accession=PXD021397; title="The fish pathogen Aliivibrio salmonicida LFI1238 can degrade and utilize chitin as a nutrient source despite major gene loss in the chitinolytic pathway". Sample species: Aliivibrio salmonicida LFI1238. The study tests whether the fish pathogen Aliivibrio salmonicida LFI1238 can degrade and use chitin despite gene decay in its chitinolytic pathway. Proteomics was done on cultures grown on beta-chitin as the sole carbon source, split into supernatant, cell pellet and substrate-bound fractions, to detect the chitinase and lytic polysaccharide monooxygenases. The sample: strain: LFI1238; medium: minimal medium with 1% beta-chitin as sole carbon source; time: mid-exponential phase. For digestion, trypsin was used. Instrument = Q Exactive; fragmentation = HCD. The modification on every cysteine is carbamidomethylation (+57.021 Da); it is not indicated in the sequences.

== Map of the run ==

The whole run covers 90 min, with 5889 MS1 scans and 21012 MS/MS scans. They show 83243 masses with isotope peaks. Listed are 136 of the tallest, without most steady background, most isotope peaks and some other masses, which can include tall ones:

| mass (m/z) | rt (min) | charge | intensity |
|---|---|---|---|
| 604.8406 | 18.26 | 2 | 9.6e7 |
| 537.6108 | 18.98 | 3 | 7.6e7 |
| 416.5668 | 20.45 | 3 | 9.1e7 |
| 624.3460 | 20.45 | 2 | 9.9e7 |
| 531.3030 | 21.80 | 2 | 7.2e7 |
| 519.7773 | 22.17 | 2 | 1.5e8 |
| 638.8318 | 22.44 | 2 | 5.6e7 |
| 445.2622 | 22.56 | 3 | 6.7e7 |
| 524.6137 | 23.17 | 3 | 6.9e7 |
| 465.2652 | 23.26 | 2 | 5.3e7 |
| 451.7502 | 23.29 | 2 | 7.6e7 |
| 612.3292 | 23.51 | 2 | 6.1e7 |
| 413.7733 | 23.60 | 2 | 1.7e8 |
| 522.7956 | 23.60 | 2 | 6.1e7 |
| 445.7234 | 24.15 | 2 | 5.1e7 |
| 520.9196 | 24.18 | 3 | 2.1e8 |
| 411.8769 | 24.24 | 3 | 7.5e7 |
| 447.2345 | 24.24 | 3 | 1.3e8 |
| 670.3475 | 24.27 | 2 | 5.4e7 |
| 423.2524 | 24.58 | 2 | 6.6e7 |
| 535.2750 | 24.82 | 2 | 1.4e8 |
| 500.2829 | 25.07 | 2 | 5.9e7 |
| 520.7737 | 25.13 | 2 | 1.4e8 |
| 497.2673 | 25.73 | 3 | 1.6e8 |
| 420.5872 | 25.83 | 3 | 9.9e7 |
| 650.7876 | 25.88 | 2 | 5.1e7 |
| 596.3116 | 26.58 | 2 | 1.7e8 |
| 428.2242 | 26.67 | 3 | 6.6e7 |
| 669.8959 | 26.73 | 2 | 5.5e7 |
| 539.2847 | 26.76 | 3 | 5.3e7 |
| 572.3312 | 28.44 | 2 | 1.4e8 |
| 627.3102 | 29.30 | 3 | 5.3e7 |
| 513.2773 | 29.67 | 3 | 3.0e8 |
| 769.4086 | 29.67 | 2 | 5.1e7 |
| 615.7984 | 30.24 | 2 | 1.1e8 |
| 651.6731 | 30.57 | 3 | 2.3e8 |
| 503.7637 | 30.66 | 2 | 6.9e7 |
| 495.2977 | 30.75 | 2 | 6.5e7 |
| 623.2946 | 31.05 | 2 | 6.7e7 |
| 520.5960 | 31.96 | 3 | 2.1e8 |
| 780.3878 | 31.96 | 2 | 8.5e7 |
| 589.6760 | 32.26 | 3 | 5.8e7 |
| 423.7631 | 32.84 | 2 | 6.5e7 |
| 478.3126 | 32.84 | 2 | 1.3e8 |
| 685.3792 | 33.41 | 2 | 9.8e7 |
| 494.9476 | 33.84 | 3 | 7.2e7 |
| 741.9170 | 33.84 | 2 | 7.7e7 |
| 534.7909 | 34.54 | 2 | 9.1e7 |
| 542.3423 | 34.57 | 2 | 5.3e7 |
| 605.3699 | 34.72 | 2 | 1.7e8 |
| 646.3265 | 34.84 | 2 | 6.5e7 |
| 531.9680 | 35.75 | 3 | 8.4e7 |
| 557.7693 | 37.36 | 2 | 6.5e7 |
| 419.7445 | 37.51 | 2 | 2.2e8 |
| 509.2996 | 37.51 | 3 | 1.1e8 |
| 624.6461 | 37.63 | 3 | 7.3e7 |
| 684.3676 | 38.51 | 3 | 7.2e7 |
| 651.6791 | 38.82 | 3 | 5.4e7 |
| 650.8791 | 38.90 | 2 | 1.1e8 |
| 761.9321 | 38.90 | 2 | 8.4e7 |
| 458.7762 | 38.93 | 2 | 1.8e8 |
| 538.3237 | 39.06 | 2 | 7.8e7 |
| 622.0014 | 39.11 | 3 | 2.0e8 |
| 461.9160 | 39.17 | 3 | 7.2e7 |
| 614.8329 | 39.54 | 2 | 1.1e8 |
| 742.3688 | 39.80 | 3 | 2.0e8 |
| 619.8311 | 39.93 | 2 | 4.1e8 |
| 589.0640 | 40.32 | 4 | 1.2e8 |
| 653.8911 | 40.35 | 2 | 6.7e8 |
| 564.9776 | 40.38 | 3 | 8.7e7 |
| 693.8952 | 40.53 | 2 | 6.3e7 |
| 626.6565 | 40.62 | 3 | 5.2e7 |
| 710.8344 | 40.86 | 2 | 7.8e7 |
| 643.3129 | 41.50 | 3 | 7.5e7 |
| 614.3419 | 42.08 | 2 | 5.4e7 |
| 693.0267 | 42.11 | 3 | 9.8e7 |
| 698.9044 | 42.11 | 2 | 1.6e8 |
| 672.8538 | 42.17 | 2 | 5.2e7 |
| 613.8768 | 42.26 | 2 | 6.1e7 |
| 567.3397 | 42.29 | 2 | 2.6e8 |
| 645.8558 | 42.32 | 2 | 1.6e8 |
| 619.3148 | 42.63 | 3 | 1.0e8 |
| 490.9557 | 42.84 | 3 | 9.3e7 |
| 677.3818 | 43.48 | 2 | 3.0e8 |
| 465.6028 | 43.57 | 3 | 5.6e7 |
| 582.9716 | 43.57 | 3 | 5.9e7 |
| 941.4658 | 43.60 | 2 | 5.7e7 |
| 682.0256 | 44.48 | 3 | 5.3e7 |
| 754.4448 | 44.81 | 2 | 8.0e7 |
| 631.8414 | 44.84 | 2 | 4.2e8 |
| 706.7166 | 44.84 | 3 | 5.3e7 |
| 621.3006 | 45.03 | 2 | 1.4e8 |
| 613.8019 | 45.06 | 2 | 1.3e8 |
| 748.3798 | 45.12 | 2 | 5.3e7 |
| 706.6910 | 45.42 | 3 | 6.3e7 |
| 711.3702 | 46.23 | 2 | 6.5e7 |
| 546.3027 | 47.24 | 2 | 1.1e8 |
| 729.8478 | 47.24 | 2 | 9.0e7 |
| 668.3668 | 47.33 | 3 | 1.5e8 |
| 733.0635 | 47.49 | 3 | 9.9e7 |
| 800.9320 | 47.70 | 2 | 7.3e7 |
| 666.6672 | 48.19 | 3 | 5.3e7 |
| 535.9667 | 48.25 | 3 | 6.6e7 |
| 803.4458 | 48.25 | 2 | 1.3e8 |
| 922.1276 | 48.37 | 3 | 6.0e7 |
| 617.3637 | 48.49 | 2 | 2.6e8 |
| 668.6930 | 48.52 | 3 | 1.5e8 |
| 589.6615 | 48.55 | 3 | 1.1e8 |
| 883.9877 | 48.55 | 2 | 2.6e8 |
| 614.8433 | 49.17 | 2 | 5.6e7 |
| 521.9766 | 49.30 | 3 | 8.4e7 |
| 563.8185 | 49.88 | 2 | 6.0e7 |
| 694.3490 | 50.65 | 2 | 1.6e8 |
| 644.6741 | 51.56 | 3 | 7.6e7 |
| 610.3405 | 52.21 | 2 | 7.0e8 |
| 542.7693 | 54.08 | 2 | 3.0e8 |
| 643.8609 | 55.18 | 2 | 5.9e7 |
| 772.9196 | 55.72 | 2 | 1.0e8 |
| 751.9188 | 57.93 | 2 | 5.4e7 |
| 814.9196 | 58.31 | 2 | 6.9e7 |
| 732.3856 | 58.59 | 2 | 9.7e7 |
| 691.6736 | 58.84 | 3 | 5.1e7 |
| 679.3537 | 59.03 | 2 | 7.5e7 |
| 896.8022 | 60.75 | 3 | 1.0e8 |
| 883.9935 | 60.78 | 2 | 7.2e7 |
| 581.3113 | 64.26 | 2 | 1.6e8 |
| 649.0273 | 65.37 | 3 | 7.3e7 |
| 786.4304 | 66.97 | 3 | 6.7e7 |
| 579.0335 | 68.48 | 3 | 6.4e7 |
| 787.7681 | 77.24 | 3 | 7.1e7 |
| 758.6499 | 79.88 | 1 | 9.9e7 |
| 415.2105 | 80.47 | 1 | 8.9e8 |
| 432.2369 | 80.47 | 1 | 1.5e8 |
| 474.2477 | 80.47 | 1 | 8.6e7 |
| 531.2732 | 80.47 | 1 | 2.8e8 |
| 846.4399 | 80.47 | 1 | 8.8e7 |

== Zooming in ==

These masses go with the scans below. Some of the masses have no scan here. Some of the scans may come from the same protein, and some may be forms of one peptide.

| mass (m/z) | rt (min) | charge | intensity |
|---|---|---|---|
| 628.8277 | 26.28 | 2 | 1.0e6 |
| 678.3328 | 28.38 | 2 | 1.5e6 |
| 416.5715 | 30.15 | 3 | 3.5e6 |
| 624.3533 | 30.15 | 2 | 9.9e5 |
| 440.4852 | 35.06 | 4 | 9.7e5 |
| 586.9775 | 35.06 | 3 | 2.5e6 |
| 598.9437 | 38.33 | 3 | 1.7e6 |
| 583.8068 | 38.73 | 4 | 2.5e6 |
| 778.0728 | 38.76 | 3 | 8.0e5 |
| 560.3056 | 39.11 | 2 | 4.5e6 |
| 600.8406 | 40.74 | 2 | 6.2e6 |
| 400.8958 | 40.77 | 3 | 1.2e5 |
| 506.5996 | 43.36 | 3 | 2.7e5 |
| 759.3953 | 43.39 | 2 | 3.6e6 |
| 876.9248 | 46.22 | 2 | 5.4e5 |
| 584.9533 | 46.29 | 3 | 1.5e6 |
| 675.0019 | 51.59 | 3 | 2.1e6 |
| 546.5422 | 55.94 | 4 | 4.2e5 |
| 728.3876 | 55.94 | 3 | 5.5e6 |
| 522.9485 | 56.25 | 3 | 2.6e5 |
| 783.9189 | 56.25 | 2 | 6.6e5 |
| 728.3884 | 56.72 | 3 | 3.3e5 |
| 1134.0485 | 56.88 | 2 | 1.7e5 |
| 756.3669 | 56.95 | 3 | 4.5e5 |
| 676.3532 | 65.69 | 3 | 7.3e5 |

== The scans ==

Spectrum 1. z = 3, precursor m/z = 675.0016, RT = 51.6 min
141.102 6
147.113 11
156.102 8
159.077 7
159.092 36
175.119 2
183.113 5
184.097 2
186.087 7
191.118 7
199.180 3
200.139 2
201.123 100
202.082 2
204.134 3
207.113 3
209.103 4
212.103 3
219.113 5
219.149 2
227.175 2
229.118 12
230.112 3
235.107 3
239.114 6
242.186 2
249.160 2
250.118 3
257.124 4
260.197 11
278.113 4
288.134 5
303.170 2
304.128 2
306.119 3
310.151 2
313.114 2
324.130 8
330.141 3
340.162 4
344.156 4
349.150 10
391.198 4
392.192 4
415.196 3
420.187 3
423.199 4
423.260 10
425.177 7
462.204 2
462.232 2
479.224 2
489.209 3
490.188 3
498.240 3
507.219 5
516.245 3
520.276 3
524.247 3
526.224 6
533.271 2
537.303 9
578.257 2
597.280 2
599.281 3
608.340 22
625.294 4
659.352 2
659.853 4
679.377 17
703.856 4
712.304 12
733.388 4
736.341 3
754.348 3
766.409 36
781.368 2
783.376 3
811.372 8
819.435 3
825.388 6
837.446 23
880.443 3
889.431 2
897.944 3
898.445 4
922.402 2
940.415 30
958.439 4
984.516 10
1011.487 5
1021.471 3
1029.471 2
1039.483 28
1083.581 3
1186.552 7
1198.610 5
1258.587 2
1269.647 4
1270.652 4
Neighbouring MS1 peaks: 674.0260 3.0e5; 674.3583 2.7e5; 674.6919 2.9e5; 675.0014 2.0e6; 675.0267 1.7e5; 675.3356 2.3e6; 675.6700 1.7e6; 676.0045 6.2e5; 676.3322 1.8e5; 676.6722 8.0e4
What each peak is: y1 +K (147.113) | y2 +L (260.197) | y3 +Y (423.260) | y4 +N (537.303) | y5 +A (608.340) | y6 +A (679.377) | y7 +S (766.409) | y8 +A (837.446) | y9 +F (984.516) | y10 +V (1083.581) | y11 +D (1198.610) | y12 +A (1269.647) | y13²⁺ +H (703.856) | y16²⁺ +WTT (897.944) | b2 +DI (229.118) | b3 +W (415.196) | b4 +T (516.245) | b6 +TH (754.348) | b7 +A (825.388) | b8 +D (940.415) | b9 +V (1039.483) | b10 +F (1186.552) | y2-H2O (242.186) | y4-NH3 (520.276) | y8-H2O (819.435) | y16-NH3²⁺ (889.431) | b4-H2O (498.240) | b5-H2O (599.281) | b6-H2O (736.341) | b8-H2O (922.402) | b9-H2O (1021.471) | a2 (201.123) | a9 (1011.487) | int. AS (159.077) | int. AN (186.087) | int. FA-CO (191.118) | int. HA (209.103) | int. ASA-H2O (212.103) | int. FA (219.113) | int. ASA (230.112) | int. TH (239.114) | int. NY-CO (250.118) | int. AAN (257.124) | int. NY (278.113) | int. WT (288.134) | int. THA (310.151) | int. HAD (324.130) | int. TTH (340.162) | int. SAAN (344.156) | int. ANY (349.150) | int. NYL (391.198) | int. AANY (420.187) | int. HADV (423.199) | int. THAD (425.177) | int. ANYL (462.232) | Imm-W (159.092) | y16²⁺ isotope (898.445) | y12 isotope (1270.652)
Putative peptide: DIWTTHADVFASAANYLK, probability 99%

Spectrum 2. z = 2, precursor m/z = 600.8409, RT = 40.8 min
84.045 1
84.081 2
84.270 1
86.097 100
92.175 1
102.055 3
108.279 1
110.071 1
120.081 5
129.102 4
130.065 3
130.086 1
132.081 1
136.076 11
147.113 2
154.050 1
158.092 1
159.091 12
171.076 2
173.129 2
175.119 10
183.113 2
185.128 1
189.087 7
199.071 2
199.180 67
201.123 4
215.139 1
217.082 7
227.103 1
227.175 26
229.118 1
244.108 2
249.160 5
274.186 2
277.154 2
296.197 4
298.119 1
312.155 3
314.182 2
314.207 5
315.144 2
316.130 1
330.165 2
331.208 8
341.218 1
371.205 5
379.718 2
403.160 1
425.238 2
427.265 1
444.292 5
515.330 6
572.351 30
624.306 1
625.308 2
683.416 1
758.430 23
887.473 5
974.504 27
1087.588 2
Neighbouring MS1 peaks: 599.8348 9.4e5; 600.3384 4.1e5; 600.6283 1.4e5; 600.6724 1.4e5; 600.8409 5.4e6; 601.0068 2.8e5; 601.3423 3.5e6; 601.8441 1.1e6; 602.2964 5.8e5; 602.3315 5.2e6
What each peak is: y1 +R (175.119) | y2 +V (274.186) | y3 +G (331.208) | y4 +L (444.292) | y5 +A (515.330) | y6 +G (572.351) | y7 +W (758.430) | y7²⁺ (379.718) | y8 +E (887.473) | y9 +S (974.504) | y10 +L (1087.588) | b2 +LL (227.175) | b3 +S (314.207) | y1-NH3 (158.092) | y3-NH3 (314.182) | y4-NH3 (427.265) | y7-NH3²⁺ (371.205) | b3-H2O (296.197) | b4-H2O (425.238) | a2 (199.180) | int. LS-CO (173.129) | int. LS-H2O (183.113) | int. AL (185.128) | int. SE-CO (189.087) | int. SE-H2O (199.071) | int. LS (201.123) | int. SE (217.082) | int. WG (244.108) | int. EW-H2O (298.119) | int. LSE-H2O (312.155) | int. WGA (315.144) | int. EW (316.130) | int. LSE (330.165) | int. ALGV (341.218) | int. SEW (403.160) | Imm-E-H2O (84.045) | Imm-L/I (86.097) | Imm-E (102.055) | Imm-W (159.091)
Putative peptide: LLSEWGALGVR, probability 99%

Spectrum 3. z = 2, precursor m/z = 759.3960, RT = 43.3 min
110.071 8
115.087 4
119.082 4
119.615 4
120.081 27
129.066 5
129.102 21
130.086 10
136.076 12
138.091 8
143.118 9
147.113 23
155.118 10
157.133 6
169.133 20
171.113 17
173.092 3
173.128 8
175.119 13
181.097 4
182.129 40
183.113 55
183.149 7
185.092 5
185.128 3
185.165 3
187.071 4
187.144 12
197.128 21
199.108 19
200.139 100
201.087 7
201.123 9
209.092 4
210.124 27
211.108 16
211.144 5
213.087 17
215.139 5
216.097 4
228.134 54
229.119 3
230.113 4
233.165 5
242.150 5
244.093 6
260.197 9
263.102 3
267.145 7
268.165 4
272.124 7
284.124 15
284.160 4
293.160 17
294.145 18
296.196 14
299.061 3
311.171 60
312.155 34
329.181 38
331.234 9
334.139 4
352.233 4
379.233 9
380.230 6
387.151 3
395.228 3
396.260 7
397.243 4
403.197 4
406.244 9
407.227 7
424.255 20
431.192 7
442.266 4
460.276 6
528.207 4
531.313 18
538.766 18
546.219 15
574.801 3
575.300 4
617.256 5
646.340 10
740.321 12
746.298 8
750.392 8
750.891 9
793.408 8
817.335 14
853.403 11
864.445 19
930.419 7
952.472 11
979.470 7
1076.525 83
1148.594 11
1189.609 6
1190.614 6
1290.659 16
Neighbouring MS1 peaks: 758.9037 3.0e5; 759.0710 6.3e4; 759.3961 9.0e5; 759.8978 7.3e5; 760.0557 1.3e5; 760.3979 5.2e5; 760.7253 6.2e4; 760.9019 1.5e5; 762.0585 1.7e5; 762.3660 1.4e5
What each peak is: y1 +K (147.113) | y2 +L (260.197) | y3 +A (331.234) | y4 +E (460.276) | y5 +A (531.313) | y6 +D (646.340) | y7 +F (793.408) | y8 +A (864.445) | y9 +D (979.470) | y10 +P (1076.525) | y10²⁺ (538.766) | y11 +L (1189.609) | y12 +T (1290.659) | b2 +QV (228.134) | b3 +T (329.181) | b4 +L (442.266) | y1-H2O (129.102) | y1-NH3 (130.086) | b2-H2O (210.124) | b2-NH3 (211.108) | b3-H2O (311.171) | b3-NH3 (312.155) | b4-H2O (424.255) | a2 (200.139) | precursor-H2O²⁺ (750.392) | int. AL-CO (157.133) | int. AE-CO (173.092) | int. VT-CO (173.128) | int. VT-H2O (183.113) | int. LP-CO (183.149) | int. PD-CO (185.092) | int. AL (185.128) | int. DA (187.071) | int. TL-CO (187.144) | int. TL-H2O (197.128) | int. AE (201.087) | int. VT (201.123) | int. LP (211.144) | int. PD (213.087) | int. TL (215.139) | int. FD (263.102) | int. AEA (272.124) | int. PDA (284.124) | int. DAF (334.139) | int. DAEA (387.151) | int. PDAF (431.192) | int. PDAFD (546.219) | int. PDAFDA (617.256) | Imm-F (120.081) | precursor-H2O²⁺ isotope (750.891) | y11 isotope (1190.614)
Putative peptide: QVTLPDAFDAEALK, probability 99%

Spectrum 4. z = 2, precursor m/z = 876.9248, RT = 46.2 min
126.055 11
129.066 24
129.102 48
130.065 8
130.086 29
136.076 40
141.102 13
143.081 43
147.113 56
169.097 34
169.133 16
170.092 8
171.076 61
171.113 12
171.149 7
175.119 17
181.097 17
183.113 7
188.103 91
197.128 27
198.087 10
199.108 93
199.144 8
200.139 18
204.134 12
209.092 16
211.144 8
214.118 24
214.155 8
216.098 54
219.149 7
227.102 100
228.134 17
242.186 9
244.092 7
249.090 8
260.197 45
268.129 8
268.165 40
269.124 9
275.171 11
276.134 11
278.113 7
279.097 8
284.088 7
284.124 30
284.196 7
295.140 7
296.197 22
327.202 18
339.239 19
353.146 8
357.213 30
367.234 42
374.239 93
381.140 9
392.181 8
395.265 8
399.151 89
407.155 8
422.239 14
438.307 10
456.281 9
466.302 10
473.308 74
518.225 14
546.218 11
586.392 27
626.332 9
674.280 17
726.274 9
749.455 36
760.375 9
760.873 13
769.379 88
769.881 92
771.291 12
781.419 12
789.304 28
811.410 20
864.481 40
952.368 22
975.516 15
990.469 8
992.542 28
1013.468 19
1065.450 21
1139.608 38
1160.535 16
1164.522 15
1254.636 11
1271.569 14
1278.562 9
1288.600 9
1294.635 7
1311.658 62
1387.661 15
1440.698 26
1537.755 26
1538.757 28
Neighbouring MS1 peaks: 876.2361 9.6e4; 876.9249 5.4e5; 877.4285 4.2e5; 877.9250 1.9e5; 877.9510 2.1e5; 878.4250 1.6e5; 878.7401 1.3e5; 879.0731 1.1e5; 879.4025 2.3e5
What each peak is: y1 +K (147.113) | y2 +L (260.197) | y3 +N (374.239) | y4 +V (473.308) | y5 +I (586.392) | y6 +Y (749.455) | y7 +D (864.481) | y8 +Q (992.542) | y9 +F (1139.608) | y10 +D (1254.636) | y11 +G (1311.658) | y12 +E (1440.698) | y13 +P (1537.755) | y13²⁺ (769.379) | b2 +NT (216.098) | y1-H2O (129.102) | y1-NH3 (130.086) | y2-H2O (242.186) | y3-NH3 (357.213) | y4-NH3 (456.281) | y8-NH3 (975.516) | y11-NH3 (1294.635) | y13-H2O²⁺ (760.375) | y13-NH3²⁺ (760.873) | b2-H2O (198.087) | b3-H2O (295.140) | a2 (188.103) | int. PEG (284.124) | int. IVN (327.202) | int. DYI (392.181) | int. PEGD (399.151) | int. QDY (407.155) | int. PEGDF (546.218) | int. PEGDFQ (674.280) | Imm-Y (136.076) | y13²⁺ isotope (769.881) | y13 isotope (1538.757)
Putative peptide: NTPEGDFQDYIVNLK, probability 99%

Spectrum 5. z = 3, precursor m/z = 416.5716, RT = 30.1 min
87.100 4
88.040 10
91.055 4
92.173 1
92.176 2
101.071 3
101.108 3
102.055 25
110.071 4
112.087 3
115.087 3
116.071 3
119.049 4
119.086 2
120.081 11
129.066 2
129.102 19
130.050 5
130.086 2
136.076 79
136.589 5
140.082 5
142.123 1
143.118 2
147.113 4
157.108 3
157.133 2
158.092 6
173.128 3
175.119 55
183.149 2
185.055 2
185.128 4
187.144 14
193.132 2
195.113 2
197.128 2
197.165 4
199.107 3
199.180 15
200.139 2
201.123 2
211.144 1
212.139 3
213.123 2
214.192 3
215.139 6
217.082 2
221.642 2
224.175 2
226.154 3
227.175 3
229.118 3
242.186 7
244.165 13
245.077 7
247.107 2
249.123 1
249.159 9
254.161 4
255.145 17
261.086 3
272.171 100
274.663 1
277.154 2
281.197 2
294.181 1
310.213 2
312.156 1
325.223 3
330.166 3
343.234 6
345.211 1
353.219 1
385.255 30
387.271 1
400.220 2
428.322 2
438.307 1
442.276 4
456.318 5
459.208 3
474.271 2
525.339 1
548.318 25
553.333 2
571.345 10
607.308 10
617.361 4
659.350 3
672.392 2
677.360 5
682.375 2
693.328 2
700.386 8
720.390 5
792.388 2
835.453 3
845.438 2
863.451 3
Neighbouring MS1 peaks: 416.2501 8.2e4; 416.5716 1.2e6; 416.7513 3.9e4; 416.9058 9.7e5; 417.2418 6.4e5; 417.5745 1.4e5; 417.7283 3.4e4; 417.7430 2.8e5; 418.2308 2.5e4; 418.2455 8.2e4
What each peak is: y1 +R (175.119) | y2 +P (272.171) | y2²⁺ (136.589) | y3 +I (385.255) | y3²⁺ (193.132) | y4 +Y (548.318) | y4²⁺ (274.663) | y5 +E (677.360) | y6 +D (792.388) | b2 +KL (242.186) | b3 +T (343.234) | b4 +L (456.318) | b5 +D (571.345) | b6 +E (700.386) | b7 +Y (863.451) | y1-H2O (157.108) | y1-NH3 (158.092) | y2-H2O (254.161) | y2-NH3 (255.145) | y5-H2O (659.350) | b2-H2O (224.175) | b3-H2O (325.223) | b4-H2O (438.307) | b5-H2O (553.333) | b6-H2O (682.375) | b7-H2O (845.438) | a1 (101.108) | a2 (214.192) | a4 (428.322) | a6 (672.392) | a7 (835.453) | int. IP-CO (183.149) | int. LT-CO (187.144) | int. LT-H2O (197.128) | int. LD-CO (201.123) | int. IP (211.144) | int. LT (215.139) | int. DE-CO (217.082) | int. LD (229.118) | int. DE (245.077) | int. YI-CO (249.159) | int. YI (277.154) | int. TLD-H2O (312.156) | int. TLD (330.166) | int. TLDE (459.208) | Imm-D (88.040) | Imm-E (102.055) | Imm-R-NH3 (112.087) | Imm-Y (136.076)
Putative peptide: KLTLDEYIPR, probability 99%

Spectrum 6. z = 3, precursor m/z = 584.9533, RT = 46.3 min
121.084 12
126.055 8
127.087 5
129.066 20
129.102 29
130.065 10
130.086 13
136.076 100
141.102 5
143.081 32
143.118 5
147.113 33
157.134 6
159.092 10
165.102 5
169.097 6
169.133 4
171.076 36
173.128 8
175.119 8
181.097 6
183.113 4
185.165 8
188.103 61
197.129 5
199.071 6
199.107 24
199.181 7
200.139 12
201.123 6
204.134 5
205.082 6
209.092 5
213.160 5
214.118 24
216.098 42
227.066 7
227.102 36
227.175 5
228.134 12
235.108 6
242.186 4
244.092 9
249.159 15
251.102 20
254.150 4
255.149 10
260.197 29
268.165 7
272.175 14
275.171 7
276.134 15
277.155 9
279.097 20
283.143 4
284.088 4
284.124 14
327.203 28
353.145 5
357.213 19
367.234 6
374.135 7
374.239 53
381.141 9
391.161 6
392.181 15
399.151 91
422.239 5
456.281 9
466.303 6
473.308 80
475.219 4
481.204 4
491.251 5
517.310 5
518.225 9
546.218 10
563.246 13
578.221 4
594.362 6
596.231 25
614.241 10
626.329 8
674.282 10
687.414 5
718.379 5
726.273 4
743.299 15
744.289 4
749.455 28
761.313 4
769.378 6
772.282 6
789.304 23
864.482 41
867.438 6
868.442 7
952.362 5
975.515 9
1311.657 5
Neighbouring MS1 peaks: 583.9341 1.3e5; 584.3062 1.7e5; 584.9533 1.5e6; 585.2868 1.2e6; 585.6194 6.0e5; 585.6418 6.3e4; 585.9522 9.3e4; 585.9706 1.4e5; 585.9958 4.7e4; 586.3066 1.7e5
The same neutral mass as scan 4, at another charge and at about the same time. The peaks in common include scan 4's y1, y2, y3, y4, y6, y7, y11 and y13²⁺.
What each peak is: y1 +K (147.113) | y2 +L (260.197) | y3 +N (374.239) | y4 +V (473.308) | y6 +YI (749.455) | y7 +D (864.482) | y11 (1311.657) | y13²⁺ +PE (769.378) | b2 +NT (216.098) | b6 (614.241) | b7 +F (761.313) | y1-H2O (129.102) | y1-NH3 (130.086) | y2-H2O (242.186) | y3-NH3 (357.213) | y4-NH3 (456.281) | y8-NH3 (975.515) | b2-NH3 (199.071) | b5-H2O (481.204) | b6-H2O (596.231) | b7-H2O (743.299) | b7-NH3 (744.289) | a2 (188.103) | int. TP-H2O (181.097) | int. IV-CO (185.165) | int. TP (199.107) | int. NL-CO (200.139) | int. PE-H2O (209.092) | int. IV (213.160) | int. VN (214.118) | int. PE (227.102) | int. NL (228.134) | int. QD (244.092) | int. YI-CO (249.159) | int. DY-CO (251.102) | int. FQ (276.134) | int. YI (277.155) | int. DY (279.097) | int. PEG (284.124) | int. IVN (327.203) | int. DFQ (391.161) | int. DYI (392.181) | int. PEGD (399.151) | int. DYIV (491.251) | int. PEGDF (546.218) | int. PEGDFQ (674.282) | Imm-Y (136.076)
Putative peptide: NTPEGDFQDYIVNLK, probability 99%

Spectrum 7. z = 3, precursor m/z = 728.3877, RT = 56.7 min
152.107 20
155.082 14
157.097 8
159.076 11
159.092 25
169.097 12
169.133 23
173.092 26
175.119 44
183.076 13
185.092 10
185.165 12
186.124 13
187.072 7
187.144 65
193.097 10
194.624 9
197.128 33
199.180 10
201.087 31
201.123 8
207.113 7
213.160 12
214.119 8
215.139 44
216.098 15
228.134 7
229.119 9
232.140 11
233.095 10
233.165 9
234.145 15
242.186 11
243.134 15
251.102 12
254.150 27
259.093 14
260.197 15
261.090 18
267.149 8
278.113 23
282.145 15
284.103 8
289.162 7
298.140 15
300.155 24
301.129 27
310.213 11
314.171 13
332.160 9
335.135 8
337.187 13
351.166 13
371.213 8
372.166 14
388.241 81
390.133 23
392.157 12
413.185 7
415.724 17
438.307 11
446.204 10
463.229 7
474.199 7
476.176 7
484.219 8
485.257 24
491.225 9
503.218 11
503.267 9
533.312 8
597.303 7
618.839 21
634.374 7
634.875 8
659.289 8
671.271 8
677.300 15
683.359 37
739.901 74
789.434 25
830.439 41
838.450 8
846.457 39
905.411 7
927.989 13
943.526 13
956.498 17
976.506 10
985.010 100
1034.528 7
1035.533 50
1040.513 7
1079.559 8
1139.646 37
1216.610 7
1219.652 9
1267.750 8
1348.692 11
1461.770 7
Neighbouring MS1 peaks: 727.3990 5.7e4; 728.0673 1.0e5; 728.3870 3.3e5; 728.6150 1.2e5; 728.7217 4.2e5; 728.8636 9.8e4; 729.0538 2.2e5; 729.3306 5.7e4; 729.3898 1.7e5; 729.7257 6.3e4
What each peak is: y1 +R (175.119) | y3 +GR (388.241) | y3²⁺ (194.624) | y4 +D (503.267) | y11²⁺ (618.839) | y12²⁺ +E (683.359) | y13²⁺ +I (739.901) | y14²⁺ +V (789.434) | y15²⁺ +N (846.457) | y16²⁺ +Y (927.989) | y17²⁺ +G (956.498) | y18²⁺ +G (985.010) | y19²⁺ +T (1035.533) | b2 +LT (215.139) | y3-NH3 (371.213) | y4-H2O (485.257) | y4-H2O²⁺ (243.134) | y9-H2O (1034.528) | y11-NH3 (1219.652) | y12-NH3 (1348.692) | y13-NH3 (1461.770) | y18-NH3²⁺ (976.506) | b2-H2O (197.128) | b3-H2O (254.150) | a2 (187.144) | int. TG (159.076) | int. VI-CO (185.165) | int. NV-CO (186.124) | int. VI (213.160) | int. NV (214.119) | int. TGG (216.098) | int. YN (278.113) | int. IEA (314.171) | int. GYN (335.135) | int. GGYN (392.157)
Putative peptide: LTGGYNVIEALTTLAYDGRR, probability 99%
Probable co-eluting peptide: EAVMEEIIKPVLPAEWLSK, 3+, precursor 728.07. Ions: b2 (201.087) | y2 (234.145) | b3 (300.155) | y4 (533.312) | y7 (830.439) | y8 (943.526) | y10 (1139.646)

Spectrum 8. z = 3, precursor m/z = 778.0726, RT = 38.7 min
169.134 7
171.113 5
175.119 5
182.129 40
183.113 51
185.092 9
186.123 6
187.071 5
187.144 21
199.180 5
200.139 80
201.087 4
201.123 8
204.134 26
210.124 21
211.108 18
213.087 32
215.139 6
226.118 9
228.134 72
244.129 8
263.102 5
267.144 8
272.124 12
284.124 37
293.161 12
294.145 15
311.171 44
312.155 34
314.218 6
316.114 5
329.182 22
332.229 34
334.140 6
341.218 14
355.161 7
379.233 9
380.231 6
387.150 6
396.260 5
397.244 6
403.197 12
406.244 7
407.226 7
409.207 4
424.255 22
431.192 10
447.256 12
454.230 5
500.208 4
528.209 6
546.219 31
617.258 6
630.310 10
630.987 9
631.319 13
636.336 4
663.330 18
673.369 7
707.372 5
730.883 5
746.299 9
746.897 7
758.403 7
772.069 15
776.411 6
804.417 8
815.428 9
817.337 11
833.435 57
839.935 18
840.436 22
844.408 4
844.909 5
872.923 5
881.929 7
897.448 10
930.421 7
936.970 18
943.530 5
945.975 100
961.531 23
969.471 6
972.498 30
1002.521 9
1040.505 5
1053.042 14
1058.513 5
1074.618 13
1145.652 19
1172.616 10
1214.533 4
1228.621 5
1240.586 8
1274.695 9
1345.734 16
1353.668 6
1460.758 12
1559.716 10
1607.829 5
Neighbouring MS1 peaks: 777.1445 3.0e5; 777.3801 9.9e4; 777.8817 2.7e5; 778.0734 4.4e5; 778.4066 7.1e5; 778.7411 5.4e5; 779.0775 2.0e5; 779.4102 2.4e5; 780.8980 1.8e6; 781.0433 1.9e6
Relative to scan 3, this peptide measures about 814.42 Da heavier. The peaks in common include scan 3's b2 and b3. Moved by the same mass: scan 3's y1 to 961.531 (y9 here), y2 to 1074.618 (y10 here), y3 to 1145.652 (y11 here), y4 to 1274.695 (y12 here), y5 to 1345.734 (y13 here).
What each peak is: y2 +GK (204.134) | y3 +K (332.229) | y4 +D (447.256) | y6 +SE (663.330) | y7 +L (776.411) | y8 +G (833.435) | y9 +K (961.531) | y10 +L (1074.618) | y11 +A (1145.652) | y12 +E (1274.695) | y13 +A (1345.734) | y13²⁺ (673.369) | y14 +D (1460.758) | y14²⁺ (730.883) | y15 +F (1607.829) | y15²⁺ (804.417) | y16²⁺ +A (839.935) | y17²⁺ +D (897.448) | y18²⁺ +P (945.975) | y19²⁺ +L (1002.521) | y20²⁺ +T (1053.042) | b2 +QV (228.134) | b3 +T (329.182) | b10 (1058.513) | y2-H2O (186.123) | y3-H2O (314.218) | y7-H2O (758.403) | y8-H2O (815.428) | y18-H2O²⁺ (936.970) | b2-H2O (210.124) | b2-NH3 (211.108) | b3-H2O (311.171) | b3-NH3 (312.155) | b4-H2O (424.255) | b6-H2O (636.336) | b7-H2O (707.372) | b9-H2O (969.471) | b10-H2O (1040.505) | b12-H2O (1240.586) | b13-H2O (1353.668) | a2 (200.139) | precursor-H2O³⁺ (772.069) | int. GL (171.113) | int. VT-H2O (183.113) | int. PD-CO (185.092) | int. DA (187.071) | int. TL-CO (187.144) | int. AE (201.087) | int. VT (201.123) | int. PD (213.087) | int. TL (215.139) | int. DK (244.129) | int. FD (263.102) | int. AEA (272.124) | int. PDA (284.124) | int. DAE (316.114) | int. DAF (334.140) | int. DAEA (387.150) | int. PDAF (431.192) | int. PDAFD (546.219) | int. PDAFDA (617.258) | y16²⁺ isotope (840.436)
Putative peptide: QVTLPDAFDAEALKGLSEDKGK, probability 99%

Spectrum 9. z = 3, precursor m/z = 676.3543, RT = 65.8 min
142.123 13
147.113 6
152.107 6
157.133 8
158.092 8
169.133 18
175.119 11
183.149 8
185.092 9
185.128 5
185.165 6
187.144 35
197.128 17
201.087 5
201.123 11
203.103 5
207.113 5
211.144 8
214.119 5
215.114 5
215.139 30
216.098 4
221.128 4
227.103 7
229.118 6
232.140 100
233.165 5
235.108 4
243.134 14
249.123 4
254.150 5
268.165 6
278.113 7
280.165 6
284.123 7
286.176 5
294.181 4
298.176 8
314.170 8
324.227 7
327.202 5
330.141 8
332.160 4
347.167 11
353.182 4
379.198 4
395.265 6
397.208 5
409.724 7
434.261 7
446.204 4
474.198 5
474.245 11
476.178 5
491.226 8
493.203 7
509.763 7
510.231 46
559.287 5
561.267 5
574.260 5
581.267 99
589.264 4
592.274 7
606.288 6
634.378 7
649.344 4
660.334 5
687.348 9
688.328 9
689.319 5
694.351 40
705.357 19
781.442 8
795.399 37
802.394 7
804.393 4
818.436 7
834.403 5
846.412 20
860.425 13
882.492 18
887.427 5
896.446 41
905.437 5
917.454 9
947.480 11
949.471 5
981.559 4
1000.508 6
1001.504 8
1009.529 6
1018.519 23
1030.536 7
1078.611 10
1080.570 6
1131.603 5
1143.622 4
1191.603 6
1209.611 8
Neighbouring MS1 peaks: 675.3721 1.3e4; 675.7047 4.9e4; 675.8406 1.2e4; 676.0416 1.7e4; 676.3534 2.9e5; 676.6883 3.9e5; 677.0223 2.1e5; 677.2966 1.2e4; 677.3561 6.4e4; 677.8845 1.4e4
Against scan 7, the neutral mass is about 156.10 Da lighter. Shared peaks include that scan's b2 and y1. Shifted by that mass: that scan's y3 to 232.140 (y2 here), y4 to 347.167 (y3 here).
What each peak is: y1 +R (175.119) | y2 +G (232.140) | y3 +D (347.167) | y4 +Y (510.231) | y5 +A (581.267) | y6 +L (694.351) | y7 +T (795.399) | y8 +T (896.446) | y9 +L (1009.529) | y10 +A (1080.570) | y11 +E (1209.611) | b2 +LT (215.139) | b6 (606.288) | b7 +V (705.357) | b8 +I (818.436) | b9 +E (947.480) | b10 +A (1018.519) | b11 +L (1131.603) | y1-NH3 (158.092) | y2-NH3 (215.114) | y3-NH3 (330.141) | y4-NH3 (493.203) | y11-H2O (1191.603) | b2-H2O (197.128) | b3-H2O (254.150) | b6-NH3 (589.264) | b7-H2O (687.348) | b7-NH3 (688.328) | b10-H2O (1000.508) | a2 (187.144) | int. AL-CO (157.133) | int. TT-H2O (185.092) | int. AL (185.128) | int. EA (201.087) | int. TT (203.103) | int. AY-CO (207.113) | int. NV (214.119) | int. TGG (216.098) | int. AY (235.108) | int. IE (243.134) | int. ALT-H2O (268.165) | int. YN (278.113) | int. ALT (286.176) | int. IEA (314.170) | int. NVI (327.202)
Putative peptide: LTGGYNVIEALTTLAYDGR, probability 99%
Probable co-eluting peptide: YGPEIEIFPVTFSISLSK, 3+, precursor 676.36. Ions: y1 (147.113) | y4 (434.261) | y6 (634.378) | y7 (781.442) | b7 (802.394) | y8 (882.492) | b8 (949.471) | y9 (981.559) | y10 (1078.611)

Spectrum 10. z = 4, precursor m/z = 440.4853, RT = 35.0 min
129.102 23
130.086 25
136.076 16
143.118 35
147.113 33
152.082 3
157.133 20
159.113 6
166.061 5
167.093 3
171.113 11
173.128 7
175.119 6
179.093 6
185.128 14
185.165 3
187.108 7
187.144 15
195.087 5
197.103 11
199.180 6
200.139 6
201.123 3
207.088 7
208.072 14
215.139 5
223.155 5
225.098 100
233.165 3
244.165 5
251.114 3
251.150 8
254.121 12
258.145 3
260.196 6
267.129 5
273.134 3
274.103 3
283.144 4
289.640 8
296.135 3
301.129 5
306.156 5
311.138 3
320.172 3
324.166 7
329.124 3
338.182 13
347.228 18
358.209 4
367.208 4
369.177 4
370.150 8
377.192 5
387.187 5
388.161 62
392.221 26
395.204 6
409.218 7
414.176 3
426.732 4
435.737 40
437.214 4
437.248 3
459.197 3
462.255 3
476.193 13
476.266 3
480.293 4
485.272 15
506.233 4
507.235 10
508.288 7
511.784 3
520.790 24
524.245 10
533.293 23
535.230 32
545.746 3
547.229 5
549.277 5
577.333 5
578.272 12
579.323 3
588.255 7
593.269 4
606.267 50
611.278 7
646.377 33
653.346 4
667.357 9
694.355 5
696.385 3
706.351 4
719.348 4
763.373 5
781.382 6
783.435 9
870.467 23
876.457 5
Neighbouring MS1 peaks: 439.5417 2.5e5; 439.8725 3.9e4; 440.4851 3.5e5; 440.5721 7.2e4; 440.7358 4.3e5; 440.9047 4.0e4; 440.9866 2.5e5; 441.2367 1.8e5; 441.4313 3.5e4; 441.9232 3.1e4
What each peak is: y1 +K (147.113) | y2 +I (260.196) | y3 +S (347.228) | y4 +D (462.255) | y5 +A (533.293) | y6 +L (646.377) | y7 +H (783.435) | y7²⁺ (392.221) | y8 +S (870.467) | y8²⁺ (435.737) | y9²⁺ +V (485.272) | y10²⁺ +A (520.790) | y11²⁺ +L (577.333) | b2 +SH (225.098) | b3 +Y (388.161) | b4 +F (535.230) | b5 +A (606.267) | b6 +L (719.348) | y1-H2O (129.102) | y1-NH3 (130.086) | y5-H2O²⁺ (258.145) | y8-H2O²⁺ (426.732) | y9-H2O²⁺ (476.266) | y10-H2O²⁺ (511.784) | b2-H2O (207.088) | b3-H2O (370.150) | b5-H2O (588.255) | a2 (197.103) | a4 (507.235) | a5 (578.272) | int. AV-CO (143.118) | int. AL-CO (157.133) | int. VS-CO (159.113) | int. AV (171.113) | int. SI-CO (173.128) | int. AL (185.128) | int. VS (187.108) | int. SI (201.123) | int. HL-CO (223.155) | int. HL (251.150) | int. HY-CO (273.134) | int. ADS (274.103) | int. YF-CO (283.144) | int. HY (301.129) | int. VSH-H2O (306.156) | int. YF (311.138) | int. SHL-H2O (320.172) | int. VSH (324.166) | int. SHL (338.182) | int. LADS (387.187) | int. AVSH (395.204) | int. SHLA (409.218) | int. HLAD (437.214) | int. VSHL (437.248) | Imm-Y (136.076)
Putative peptide: SHYFALAVSHLADSIK, probability 99%

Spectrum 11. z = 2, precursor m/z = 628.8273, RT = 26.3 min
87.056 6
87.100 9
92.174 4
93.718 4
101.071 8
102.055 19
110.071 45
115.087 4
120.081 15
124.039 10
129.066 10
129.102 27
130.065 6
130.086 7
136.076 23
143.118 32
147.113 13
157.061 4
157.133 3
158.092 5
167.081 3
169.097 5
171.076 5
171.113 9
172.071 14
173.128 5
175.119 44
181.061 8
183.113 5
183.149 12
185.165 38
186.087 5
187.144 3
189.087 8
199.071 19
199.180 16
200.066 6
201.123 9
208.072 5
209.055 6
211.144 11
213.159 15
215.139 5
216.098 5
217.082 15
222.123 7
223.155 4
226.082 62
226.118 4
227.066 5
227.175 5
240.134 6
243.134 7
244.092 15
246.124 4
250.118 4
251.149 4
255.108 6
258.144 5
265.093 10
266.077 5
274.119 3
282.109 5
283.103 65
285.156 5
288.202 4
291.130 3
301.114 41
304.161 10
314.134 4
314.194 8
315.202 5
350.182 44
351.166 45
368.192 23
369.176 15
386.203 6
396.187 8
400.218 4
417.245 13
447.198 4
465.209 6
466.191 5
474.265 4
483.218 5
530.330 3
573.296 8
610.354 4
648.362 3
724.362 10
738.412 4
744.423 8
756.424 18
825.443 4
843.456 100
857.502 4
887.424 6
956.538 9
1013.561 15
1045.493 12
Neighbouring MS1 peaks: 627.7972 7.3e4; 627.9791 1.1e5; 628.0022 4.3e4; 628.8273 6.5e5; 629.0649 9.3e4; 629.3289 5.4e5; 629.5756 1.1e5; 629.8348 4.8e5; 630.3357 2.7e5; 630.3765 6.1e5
What each peak is: y1 +R (175.119) | y2 +E (304.161) | y3 +L (417.245) | y4 +I (530.330) | y5²⁺ +P (314.194) | y6 +E (756.424) | y7 +S (843.456) | y8 +I (956.538) | y9 +G (1013.561) | b2 +EN (244.092) | b3 +G (301.114) | y1-NH3 (158.092) | y3-NH3 (400.218) | y5-NH3 (610.354) | y6-H2O (738.412) | y7-H2O (825.443) | b2-H2O (226.082) | b2-NH3 (227.066) | b3-H2O (283.103) | b4-H2O (396.187) | b5-H2O (483.218) | a1 (102.055) | a2 (216.098) | int. GIS-H2O (240.134) | int. GIS (258.144) | int. NGI (285.156) | int. SEP (314.134) | Imm-N (87.056)
Putative peptide: ENGISEPILER, probability 99%

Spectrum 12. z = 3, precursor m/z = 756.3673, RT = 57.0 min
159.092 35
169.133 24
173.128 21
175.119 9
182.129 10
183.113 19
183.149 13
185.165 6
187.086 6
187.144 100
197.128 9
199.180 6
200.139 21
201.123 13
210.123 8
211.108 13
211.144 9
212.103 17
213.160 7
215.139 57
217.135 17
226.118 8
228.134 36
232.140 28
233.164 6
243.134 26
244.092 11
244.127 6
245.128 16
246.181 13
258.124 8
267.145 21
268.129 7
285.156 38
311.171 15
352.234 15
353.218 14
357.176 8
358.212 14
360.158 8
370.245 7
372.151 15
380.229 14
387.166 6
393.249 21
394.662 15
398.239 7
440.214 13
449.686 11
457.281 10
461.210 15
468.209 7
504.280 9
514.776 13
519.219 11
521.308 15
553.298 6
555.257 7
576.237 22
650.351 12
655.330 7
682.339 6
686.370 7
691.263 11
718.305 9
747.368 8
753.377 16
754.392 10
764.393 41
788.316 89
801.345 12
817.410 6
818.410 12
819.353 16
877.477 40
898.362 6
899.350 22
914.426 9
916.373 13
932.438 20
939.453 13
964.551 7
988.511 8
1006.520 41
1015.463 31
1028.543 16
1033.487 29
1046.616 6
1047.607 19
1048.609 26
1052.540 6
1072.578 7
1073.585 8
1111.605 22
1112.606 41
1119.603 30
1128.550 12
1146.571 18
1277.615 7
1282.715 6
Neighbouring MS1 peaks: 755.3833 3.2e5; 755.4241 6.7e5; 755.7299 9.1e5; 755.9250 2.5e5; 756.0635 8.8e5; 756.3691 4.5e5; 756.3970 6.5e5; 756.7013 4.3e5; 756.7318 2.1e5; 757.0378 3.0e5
What each peak is: y1 +R (175.119) | y2 +G (232.140) | y4 +ND (461.210) | y5 +D (576.237) | y6 +D (691.263) | y7 +P (788.316) | y7²⁺ (394.662) | y8 +Q (916.373) | b2 +SL (201.123) | y8-H2O (898.362) | y8-NH3 (899.350) | y8-H2O²⁺ (449.686) | b2-H2O (183.113) | a2 (173.128) | int. PNV (311.171) | int. EAW (387.166) | int. PNVE (440.214) | int. PNVEL (553.298) | int. PNVELE (682.339) | Imm-W (159.092)
Putative peptide: SLPNVELEAWLVQPDDNDGR, probability 99%

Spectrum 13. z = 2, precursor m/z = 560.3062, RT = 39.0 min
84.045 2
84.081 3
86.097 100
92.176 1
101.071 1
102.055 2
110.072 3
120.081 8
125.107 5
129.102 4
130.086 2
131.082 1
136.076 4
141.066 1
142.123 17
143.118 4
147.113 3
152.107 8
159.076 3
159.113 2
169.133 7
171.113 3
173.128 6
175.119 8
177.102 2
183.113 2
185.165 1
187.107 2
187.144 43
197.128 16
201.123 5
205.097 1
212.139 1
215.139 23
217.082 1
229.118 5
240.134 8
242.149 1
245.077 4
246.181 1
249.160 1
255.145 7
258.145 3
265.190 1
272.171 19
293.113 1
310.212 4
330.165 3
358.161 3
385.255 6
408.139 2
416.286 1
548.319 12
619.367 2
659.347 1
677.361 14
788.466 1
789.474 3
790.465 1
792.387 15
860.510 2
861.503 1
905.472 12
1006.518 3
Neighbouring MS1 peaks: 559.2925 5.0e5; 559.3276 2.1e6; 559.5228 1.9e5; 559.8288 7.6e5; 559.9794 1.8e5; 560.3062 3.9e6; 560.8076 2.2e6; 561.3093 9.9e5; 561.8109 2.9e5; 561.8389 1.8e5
Against scan 5, this peptide measures about 128.10 Da lighter. The peaks in common include that scan's y1, y2, y3, y4, y5 and y6. Shifted by that mass: scan 5's b3 to 215.139 (b2 here).
What each peak is: y1 +R (175.119) | y2 +P (272.171) | y3 +I (385.255) | y4 +Y (548.319) | y5 +E (677.361) | y6 +D (792.387) | y7 +L (905.472) | y8 +T (1006.518) | b2 +LT (215.139) | y2-NH3 (255.145) | y5-H2O (659.347) | b2-H2O (197.128) | b3-H2O (310.212) | a2 (187.144) | int. LD-CO (201.123) | int. DE-CO (217.082) | int. LD (229.118) | int. DE (245.077) | int. EY (293.113) | int. TLD (330.165) | int. LDE (358.161) | int. DEY (408.139) | Imm-E-H2O (84.045) | Imm-L/I (86.097) | Imm-E (102.055) | Imm-Y (136.076)
Putative peptide: LTLDEYIPR, probability 99%

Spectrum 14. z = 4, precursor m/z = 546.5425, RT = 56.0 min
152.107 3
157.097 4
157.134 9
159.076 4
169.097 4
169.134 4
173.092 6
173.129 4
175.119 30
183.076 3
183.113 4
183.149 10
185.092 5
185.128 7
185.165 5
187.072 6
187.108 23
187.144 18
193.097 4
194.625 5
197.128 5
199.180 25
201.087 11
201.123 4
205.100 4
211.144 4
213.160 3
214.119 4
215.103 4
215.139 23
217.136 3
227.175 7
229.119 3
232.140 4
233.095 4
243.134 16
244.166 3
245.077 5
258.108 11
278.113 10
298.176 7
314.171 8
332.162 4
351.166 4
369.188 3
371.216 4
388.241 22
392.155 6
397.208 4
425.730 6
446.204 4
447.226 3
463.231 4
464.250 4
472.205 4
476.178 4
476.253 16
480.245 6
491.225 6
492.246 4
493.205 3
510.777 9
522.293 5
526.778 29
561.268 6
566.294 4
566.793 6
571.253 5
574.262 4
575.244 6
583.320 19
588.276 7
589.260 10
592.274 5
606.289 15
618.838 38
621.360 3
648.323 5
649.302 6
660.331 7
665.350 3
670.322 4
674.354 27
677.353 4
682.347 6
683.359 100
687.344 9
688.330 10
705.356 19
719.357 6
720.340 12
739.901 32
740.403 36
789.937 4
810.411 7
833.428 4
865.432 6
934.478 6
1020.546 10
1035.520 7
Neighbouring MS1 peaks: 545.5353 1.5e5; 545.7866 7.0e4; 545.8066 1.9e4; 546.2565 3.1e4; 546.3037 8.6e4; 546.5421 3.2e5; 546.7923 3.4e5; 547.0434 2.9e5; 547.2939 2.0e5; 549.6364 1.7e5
Same neutral mass as scan 7, at another charge. Recurring here: scan 7's b2, y1, y3, y3²⁺, y11²⁺, y12²⁺ and y13²⁺.
What each peak is: y1 +R (175.119) | y3 +GR (388.241) | y3²⁺ (194.625) | y6²⁺ +AYD (369.188) | y7²⁺ +L (425.730) | y8²⁺ +T (476.253) | y9²⁺ +T (526.778) | y10²⁺ +L (583.320) | y11²⁺ +A (618.838) | y12²⁺ +E (683.359) | y13²⁺ +I (739.901) | b2 +LT (215.139) | b5 +GGY (492.246) | b6 +N (606.289) | b7 +V (705.356) | y3-NH3 (371.216) | y4-H2O²⁺ (243.134) | y5-H2O (648.323) | y5-NH3 (649.302) | y6-H2O (719.357) | y6-NH3 (720.340) | y7-NH3 (833.428) | y8-NH3 (934.478) | y12-H2O²⁺ (674.354) | b2-H2O (197.128) | b6-H2O (588.276) | b6-NH3 (589.260) | b7-H2O (687.344) | b7-NH3 (688.330) | a2 (187.144) | a3 (244.166) | a5 (464.250) | int. AL-CO (157.134) | int. TG (159.076) | int. EA-CO (173.092) | int. EA-H2O (183.076) | int. AL (185.128) | int. VI-CO (185.165) | int. EA (201.087) | int. VI (213.160) | int. NV (214.119) | int. YN (278.113) | int. IEA (314.171) | int. GGYN (392.155) | y13²⁺ isotope (740.403)
Putative peptide: LTGGYNVIEALTTLAYDGRR, probability 99%

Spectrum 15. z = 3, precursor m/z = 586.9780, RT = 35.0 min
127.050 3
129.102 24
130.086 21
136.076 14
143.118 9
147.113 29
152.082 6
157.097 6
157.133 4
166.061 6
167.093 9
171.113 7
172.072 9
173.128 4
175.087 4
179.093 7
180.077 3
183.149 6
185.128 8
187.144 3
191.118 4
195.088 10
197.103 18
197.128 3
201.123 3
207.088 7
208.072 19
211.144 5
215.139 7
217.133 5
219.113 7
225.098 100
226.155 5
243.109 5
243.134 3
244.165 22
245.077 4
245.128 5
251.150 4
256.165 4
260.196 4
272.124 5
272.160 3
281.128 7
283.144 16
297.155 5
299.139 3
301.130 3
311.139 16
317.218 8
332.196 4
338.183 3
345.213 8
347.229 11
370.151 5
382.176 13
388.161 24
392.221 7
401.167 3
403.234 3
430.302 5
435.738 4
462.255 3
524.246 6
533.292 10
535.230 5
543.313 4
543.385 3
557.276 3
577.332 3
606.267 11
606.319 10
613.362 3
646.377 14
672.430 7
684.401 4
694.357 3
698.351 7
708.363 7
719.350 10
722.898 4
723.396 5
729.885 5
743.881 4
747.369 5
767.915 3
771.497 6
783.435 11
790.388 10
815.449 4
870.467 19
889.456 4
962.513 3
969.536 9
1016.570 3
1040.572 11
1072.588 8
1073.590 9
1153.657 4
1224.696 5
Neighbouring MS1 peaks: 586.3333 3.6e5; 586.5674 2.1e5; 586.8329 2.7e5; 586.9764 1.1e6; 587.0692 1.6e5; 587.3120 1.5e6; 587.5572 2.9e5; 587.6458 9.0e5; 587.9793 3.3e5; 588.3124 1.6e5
Same neutral mass as scan 10, in a different charge state and at about the same time. The peaks in common include scan 10's y4, y5, y6, y7, y7²⁺, y8, y8²⁺ and y11²⁺.
What each peak is: y1 +K (147.113) | y2 +I (260.196) | y3 +S (347.229) | y4 +D (462.255) | y5 +A (533.292) | y6 +L (646.377) | y7 +H (783.435) | y7²⁺ (392.221) | y8 +S (870.467) | y8²⁺ (435.738) | y9 +V (969.536) | y10 +A (1040.572) | y11 +L (1153.657) | y11²⁺ (577.332) | y12 +A (1224.696) | y14²⁺ +YF (767.915) | b2 +SH (225.098) | b3 +Y (388.161) | b4 +F (535.230) | b5 +A (606.267) | b6 +L (719.350) | b7 +A (790.388) | b8 +V (889.456) | b10²⁺ +SH (557.276) | y1-H2O (129.102) | y1-NH3 (130.086) | b2-H2O (207.088) | b3-H2O (370.151) | a2 (197.103) | int. AV-CO (143.118) | int. AL-CO (157.133) | int. AV (171.113) | int. SI-CO (173.128) | int. AL (185.128) | int. FA-CO (191.118) | int. SI (201.123) | int. FA (219.113) | int. HL (251.150) | int. ALA (256.165) | int. YF-CO (283.144) | int. HY (301.130) | int. YF (311.139) | int. FAL (332.196) | int. SHL (338.183) | int. YFA (382.176) | int. FALA (403.234) | Imm-Y (136.076)
Putative peptide: SHYFALAVSHLADSIK, probability 99%
Probable co-eluting peptide: VGDEVEIIGIK, 2+, precursor 586.33. Ions: b2 (157.097) | b3 (272.124) | y3 (317.218) | b4 (401.167) | y4 (430.302) | y5 (543.385) | y6 (672.430) | y7 (771.497) | y10 (1072.588)

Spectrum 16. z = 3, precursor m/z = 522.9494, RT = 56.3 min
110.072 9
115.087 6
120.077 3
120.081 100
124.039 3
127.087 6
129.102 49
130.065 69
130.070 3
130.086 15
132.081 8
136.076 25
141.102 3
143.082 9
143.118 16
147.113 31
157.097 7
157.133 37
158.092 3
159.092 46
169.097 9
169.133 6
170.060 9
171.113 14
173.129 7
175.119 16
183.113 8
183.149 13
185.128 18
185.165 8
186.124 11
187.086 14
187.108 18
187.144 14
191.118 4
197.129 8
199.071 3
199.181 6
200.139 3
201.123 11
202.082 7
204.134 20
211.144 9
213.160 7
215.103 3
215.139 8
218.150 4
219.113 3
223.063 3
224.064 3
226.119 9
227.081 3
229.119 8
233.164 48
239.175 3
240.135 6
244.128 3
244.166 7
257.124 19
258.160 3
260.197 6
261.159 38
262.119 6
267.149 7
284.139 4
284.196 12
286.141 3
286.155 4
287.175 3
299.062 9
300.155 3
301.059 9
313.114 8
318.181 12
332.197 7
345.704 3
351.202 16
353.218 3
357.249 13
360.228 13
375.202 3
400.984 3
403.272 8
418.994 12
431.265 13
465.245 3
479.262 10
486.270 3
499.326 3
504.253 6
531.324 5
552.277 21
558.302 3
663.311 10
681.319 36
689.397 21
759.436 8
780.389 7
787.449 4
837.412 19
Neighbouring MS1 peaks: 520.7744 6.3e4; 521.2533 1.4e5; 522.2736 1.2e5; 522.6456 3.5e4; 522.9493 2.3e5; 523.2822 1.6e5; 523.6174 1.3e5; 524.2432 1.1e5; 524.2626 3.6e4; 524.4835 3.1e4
What each peak is: y1 +K (147.113) | y2 +G (204.134) | y3 +F (351.202) | y4 +N (465.245) | y5 +S (552.277) | y6 +E (681.319) | y7 +V (780.389) | y8 +G (837.412) | b2 +FI (261.159) | b3 +V (360.228) | b4 +A (431.265) | b7 +LWG (787.449) | y1-H2O (129.102) | y1-NH3 (130.086) | y2-H2O (186.124) | y2-NH3 (187.108) | y6-H2O (663.311) | a2 (233.164) | a4 (403.272) | int. IVA (284.196) | int. GVE (286.141) | Imm-F (120.081) | Imm-W (159.092)
Putative peptide: FIVALWGVESNFGK, probability 99%

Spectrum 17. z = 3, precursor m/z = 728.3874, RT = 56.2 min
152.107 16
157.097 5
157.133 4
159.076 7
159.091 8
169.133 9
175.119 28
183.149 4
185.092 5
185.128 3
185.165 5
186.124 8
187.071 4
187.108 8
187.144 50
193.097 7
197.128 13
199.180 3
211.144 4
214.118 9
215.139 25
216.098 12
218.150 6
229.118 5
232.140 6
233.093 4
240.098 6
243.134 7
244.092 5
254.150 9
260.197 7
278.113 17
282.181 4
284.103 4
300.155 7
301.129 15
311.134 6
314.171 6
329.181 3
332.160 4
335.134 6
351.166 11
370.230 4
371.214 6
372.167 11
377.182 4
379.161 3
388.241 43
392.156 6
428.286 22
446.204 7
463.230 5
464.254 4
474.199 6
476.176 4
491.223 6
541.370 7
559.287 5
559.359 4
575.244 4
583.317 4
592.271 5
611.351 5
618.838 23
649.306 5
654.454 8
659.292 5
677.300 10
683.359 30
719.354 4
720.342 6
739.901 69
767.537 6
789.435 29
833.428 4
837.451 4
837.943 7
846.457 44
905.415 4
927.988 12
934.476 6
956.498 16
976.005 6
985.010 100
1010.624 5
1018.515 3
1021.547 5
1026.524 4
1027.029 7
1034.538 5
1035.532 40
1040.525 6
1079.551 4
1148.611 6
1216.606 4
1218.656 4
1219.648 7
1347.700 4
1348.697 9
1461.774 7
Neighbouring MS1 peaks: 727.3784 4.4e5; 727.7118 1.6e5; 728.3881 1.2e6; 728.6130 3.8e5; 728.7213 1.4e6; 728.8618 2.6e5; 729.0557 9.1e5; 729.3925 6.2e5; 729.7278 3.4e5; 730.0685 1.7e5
The same neutral mass as scan 14, at another charge and at about the same time. The peaks in common include that scan's b2, y1, y3, y10²⁺, y11²⁺, y12²⁺ and y13²⁺.
What each peak is: y1 +R (175.119) | y3 +GR (388.241) | y10²⁺ (583.317) | y11²⁺ +A (618.838) | y12²⁺ +E (683.359) | y13²⁺ +I (739.901) | y14²⁺ +V (789.435) | y15²⁺ +N (846.457) | y16²⁺ +Y (927.988) | y17²⁺ +G (956.498) | y18²⁺ +G (985.010) | y19²⁺ +T (1035.532) | b2 +LT (215.139) | b4 +GG (329.181) | b10 (1018.515) | y3-H2O (370.230) | y3-NH3 (371.214) | y4-H2O²⁺ (243.134) | y5-NH3 (649.306) | y6-H2O (719.354) | y6-NH3 (720.342) | y7-NH3 (833.428) | y8-NH3 (934.476) | y9-H2O (1034.538) | y10-NH3 (1148.611) | y11-H2O (1218.656) | y11-NH3 (1219.648) | y12-H2O (1347.700) | y13-NH3 (1461.774) | y15-H2O²⁺ (837.451) | y15-NH3²⁺ (837.943) | y18-H2O²⁺ (976.005) | y19-H2O²⁺ (1026.524) | y19-NH3²⁺ (1027.029) | b2-H2O (197.128) | b3-H2O (254.150) | a2 (187.144) | int. AL-CO (157.133) | int. TG (159.076) | int. AL (185.128) | int. NV-CO (186.124) | int. NV (214.118) | int. TGG (216.098) | int. YN (278.113) | int. IEA (314.171) | int. GYN (335.134) | int. YNV (377.182) | int. TGGY (379.161) | int. GGYN (392.156)
Putative peptide: LTGGYNVIEALTTLAYDGRR, probability 99%

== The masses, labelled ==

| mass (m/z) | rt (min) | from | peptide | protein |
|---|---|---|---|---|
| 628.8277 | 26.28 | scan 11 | ENGISEPILER | Exported protein (B6EIW0) |
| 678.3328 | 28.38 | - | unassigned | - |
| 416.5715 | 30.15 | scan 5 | KLTLDEYIPR | Exported protein (B6EIW0) |
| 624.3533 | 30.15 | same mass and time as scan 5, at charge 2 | KLTLDEYIPR | Exported protein (B6EIW0) |
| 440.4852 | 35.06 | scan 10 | SHYFALAVSHLADSIK | Exported protein (B6EIW0) |
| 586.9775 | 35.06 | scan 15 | SHYFALAVSHLADSIK | Exported protein (B6EIW0) |
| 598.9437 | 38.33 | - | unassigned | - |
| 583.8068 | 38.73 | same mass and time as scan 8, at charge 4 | QVTLPDAFDAEALKGLSEDKGK | Exported protein (B6EIW0) |
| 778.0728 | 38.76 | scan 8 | QVTLPDAFDAEALKGLSEDKGK | Exported protein (B6EIW0) |
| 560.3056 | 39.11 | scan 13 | LTLDEYIPR | Exported protein (B6EIW0) |
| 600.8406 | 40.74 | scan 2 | LLSEWGALGVR | Exported protein (B6EIW0) |
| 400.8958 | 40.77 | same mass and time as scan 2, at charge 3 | LLSEWGALGVR | Exported protein (B6EIW0) |
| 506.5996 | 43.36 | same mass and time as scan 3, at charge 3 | QVTLPDAFDAEALK | Exported protein (B6EIW0) |
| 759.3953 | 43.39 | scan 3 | QVTLPDAFDAEALK | Exported protein (B6EIW0) |
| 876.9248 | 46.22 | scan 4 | NTPEGDFQDYIVNLK | Exported protein (B6EIW0) |
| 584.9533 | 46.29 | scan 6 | NTPEGDFQDYIVNLK | Exported protein (B6EIW0) |
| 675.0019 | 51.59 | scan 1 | DIWTTHADVFASAANYLK | Exported protein (B6EIW0) |
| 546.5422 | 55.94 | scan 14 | LTGGYNVIEALTTLAYDGRR | Exported protein (B6EIW0) |
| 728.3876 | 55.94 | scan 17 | LTGGYNVIEALTTLAYDGRR | Exported protein (B6EIW0) |
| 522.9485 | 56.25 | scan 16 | FIVALWGVESNFGK | Exported protein (B6EIW0) |
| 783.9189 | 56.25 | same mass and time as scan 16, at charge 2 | FIVALWGVESNFGK | Exported protein (B6EIW0) |
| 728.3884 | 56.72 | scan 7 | LTGGYNVIEALTTLAYDGRR | Exported protein (B6EIW0) |
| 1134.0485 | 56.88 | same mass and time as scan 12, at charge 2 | SLPNVELEAWLVQPDDNDGR | Exported protein (B6EIW0) |
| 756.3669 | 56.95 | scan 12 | SLPNVELEAWLVQPDDNDGR | Exported protein (B6EIW0) |
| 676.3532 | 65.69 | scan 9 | LTGGYNVIEALTTLAYDGR | Exported protein (B6EIW0) |

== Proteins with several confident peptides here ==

- Scans 1, 2, 3, 4, 5, 6, 7, 8, 9, 10, 11, 12, 13, 14, 15, 16 and 17: 13 peptides of Exported protein (VSAL_I1069, B6EIW0). These scans cover residues 21-35, 40-50, 72-81, 115-148, 205-222, 235-267, 273-292 and 309-324 of its 324 residues.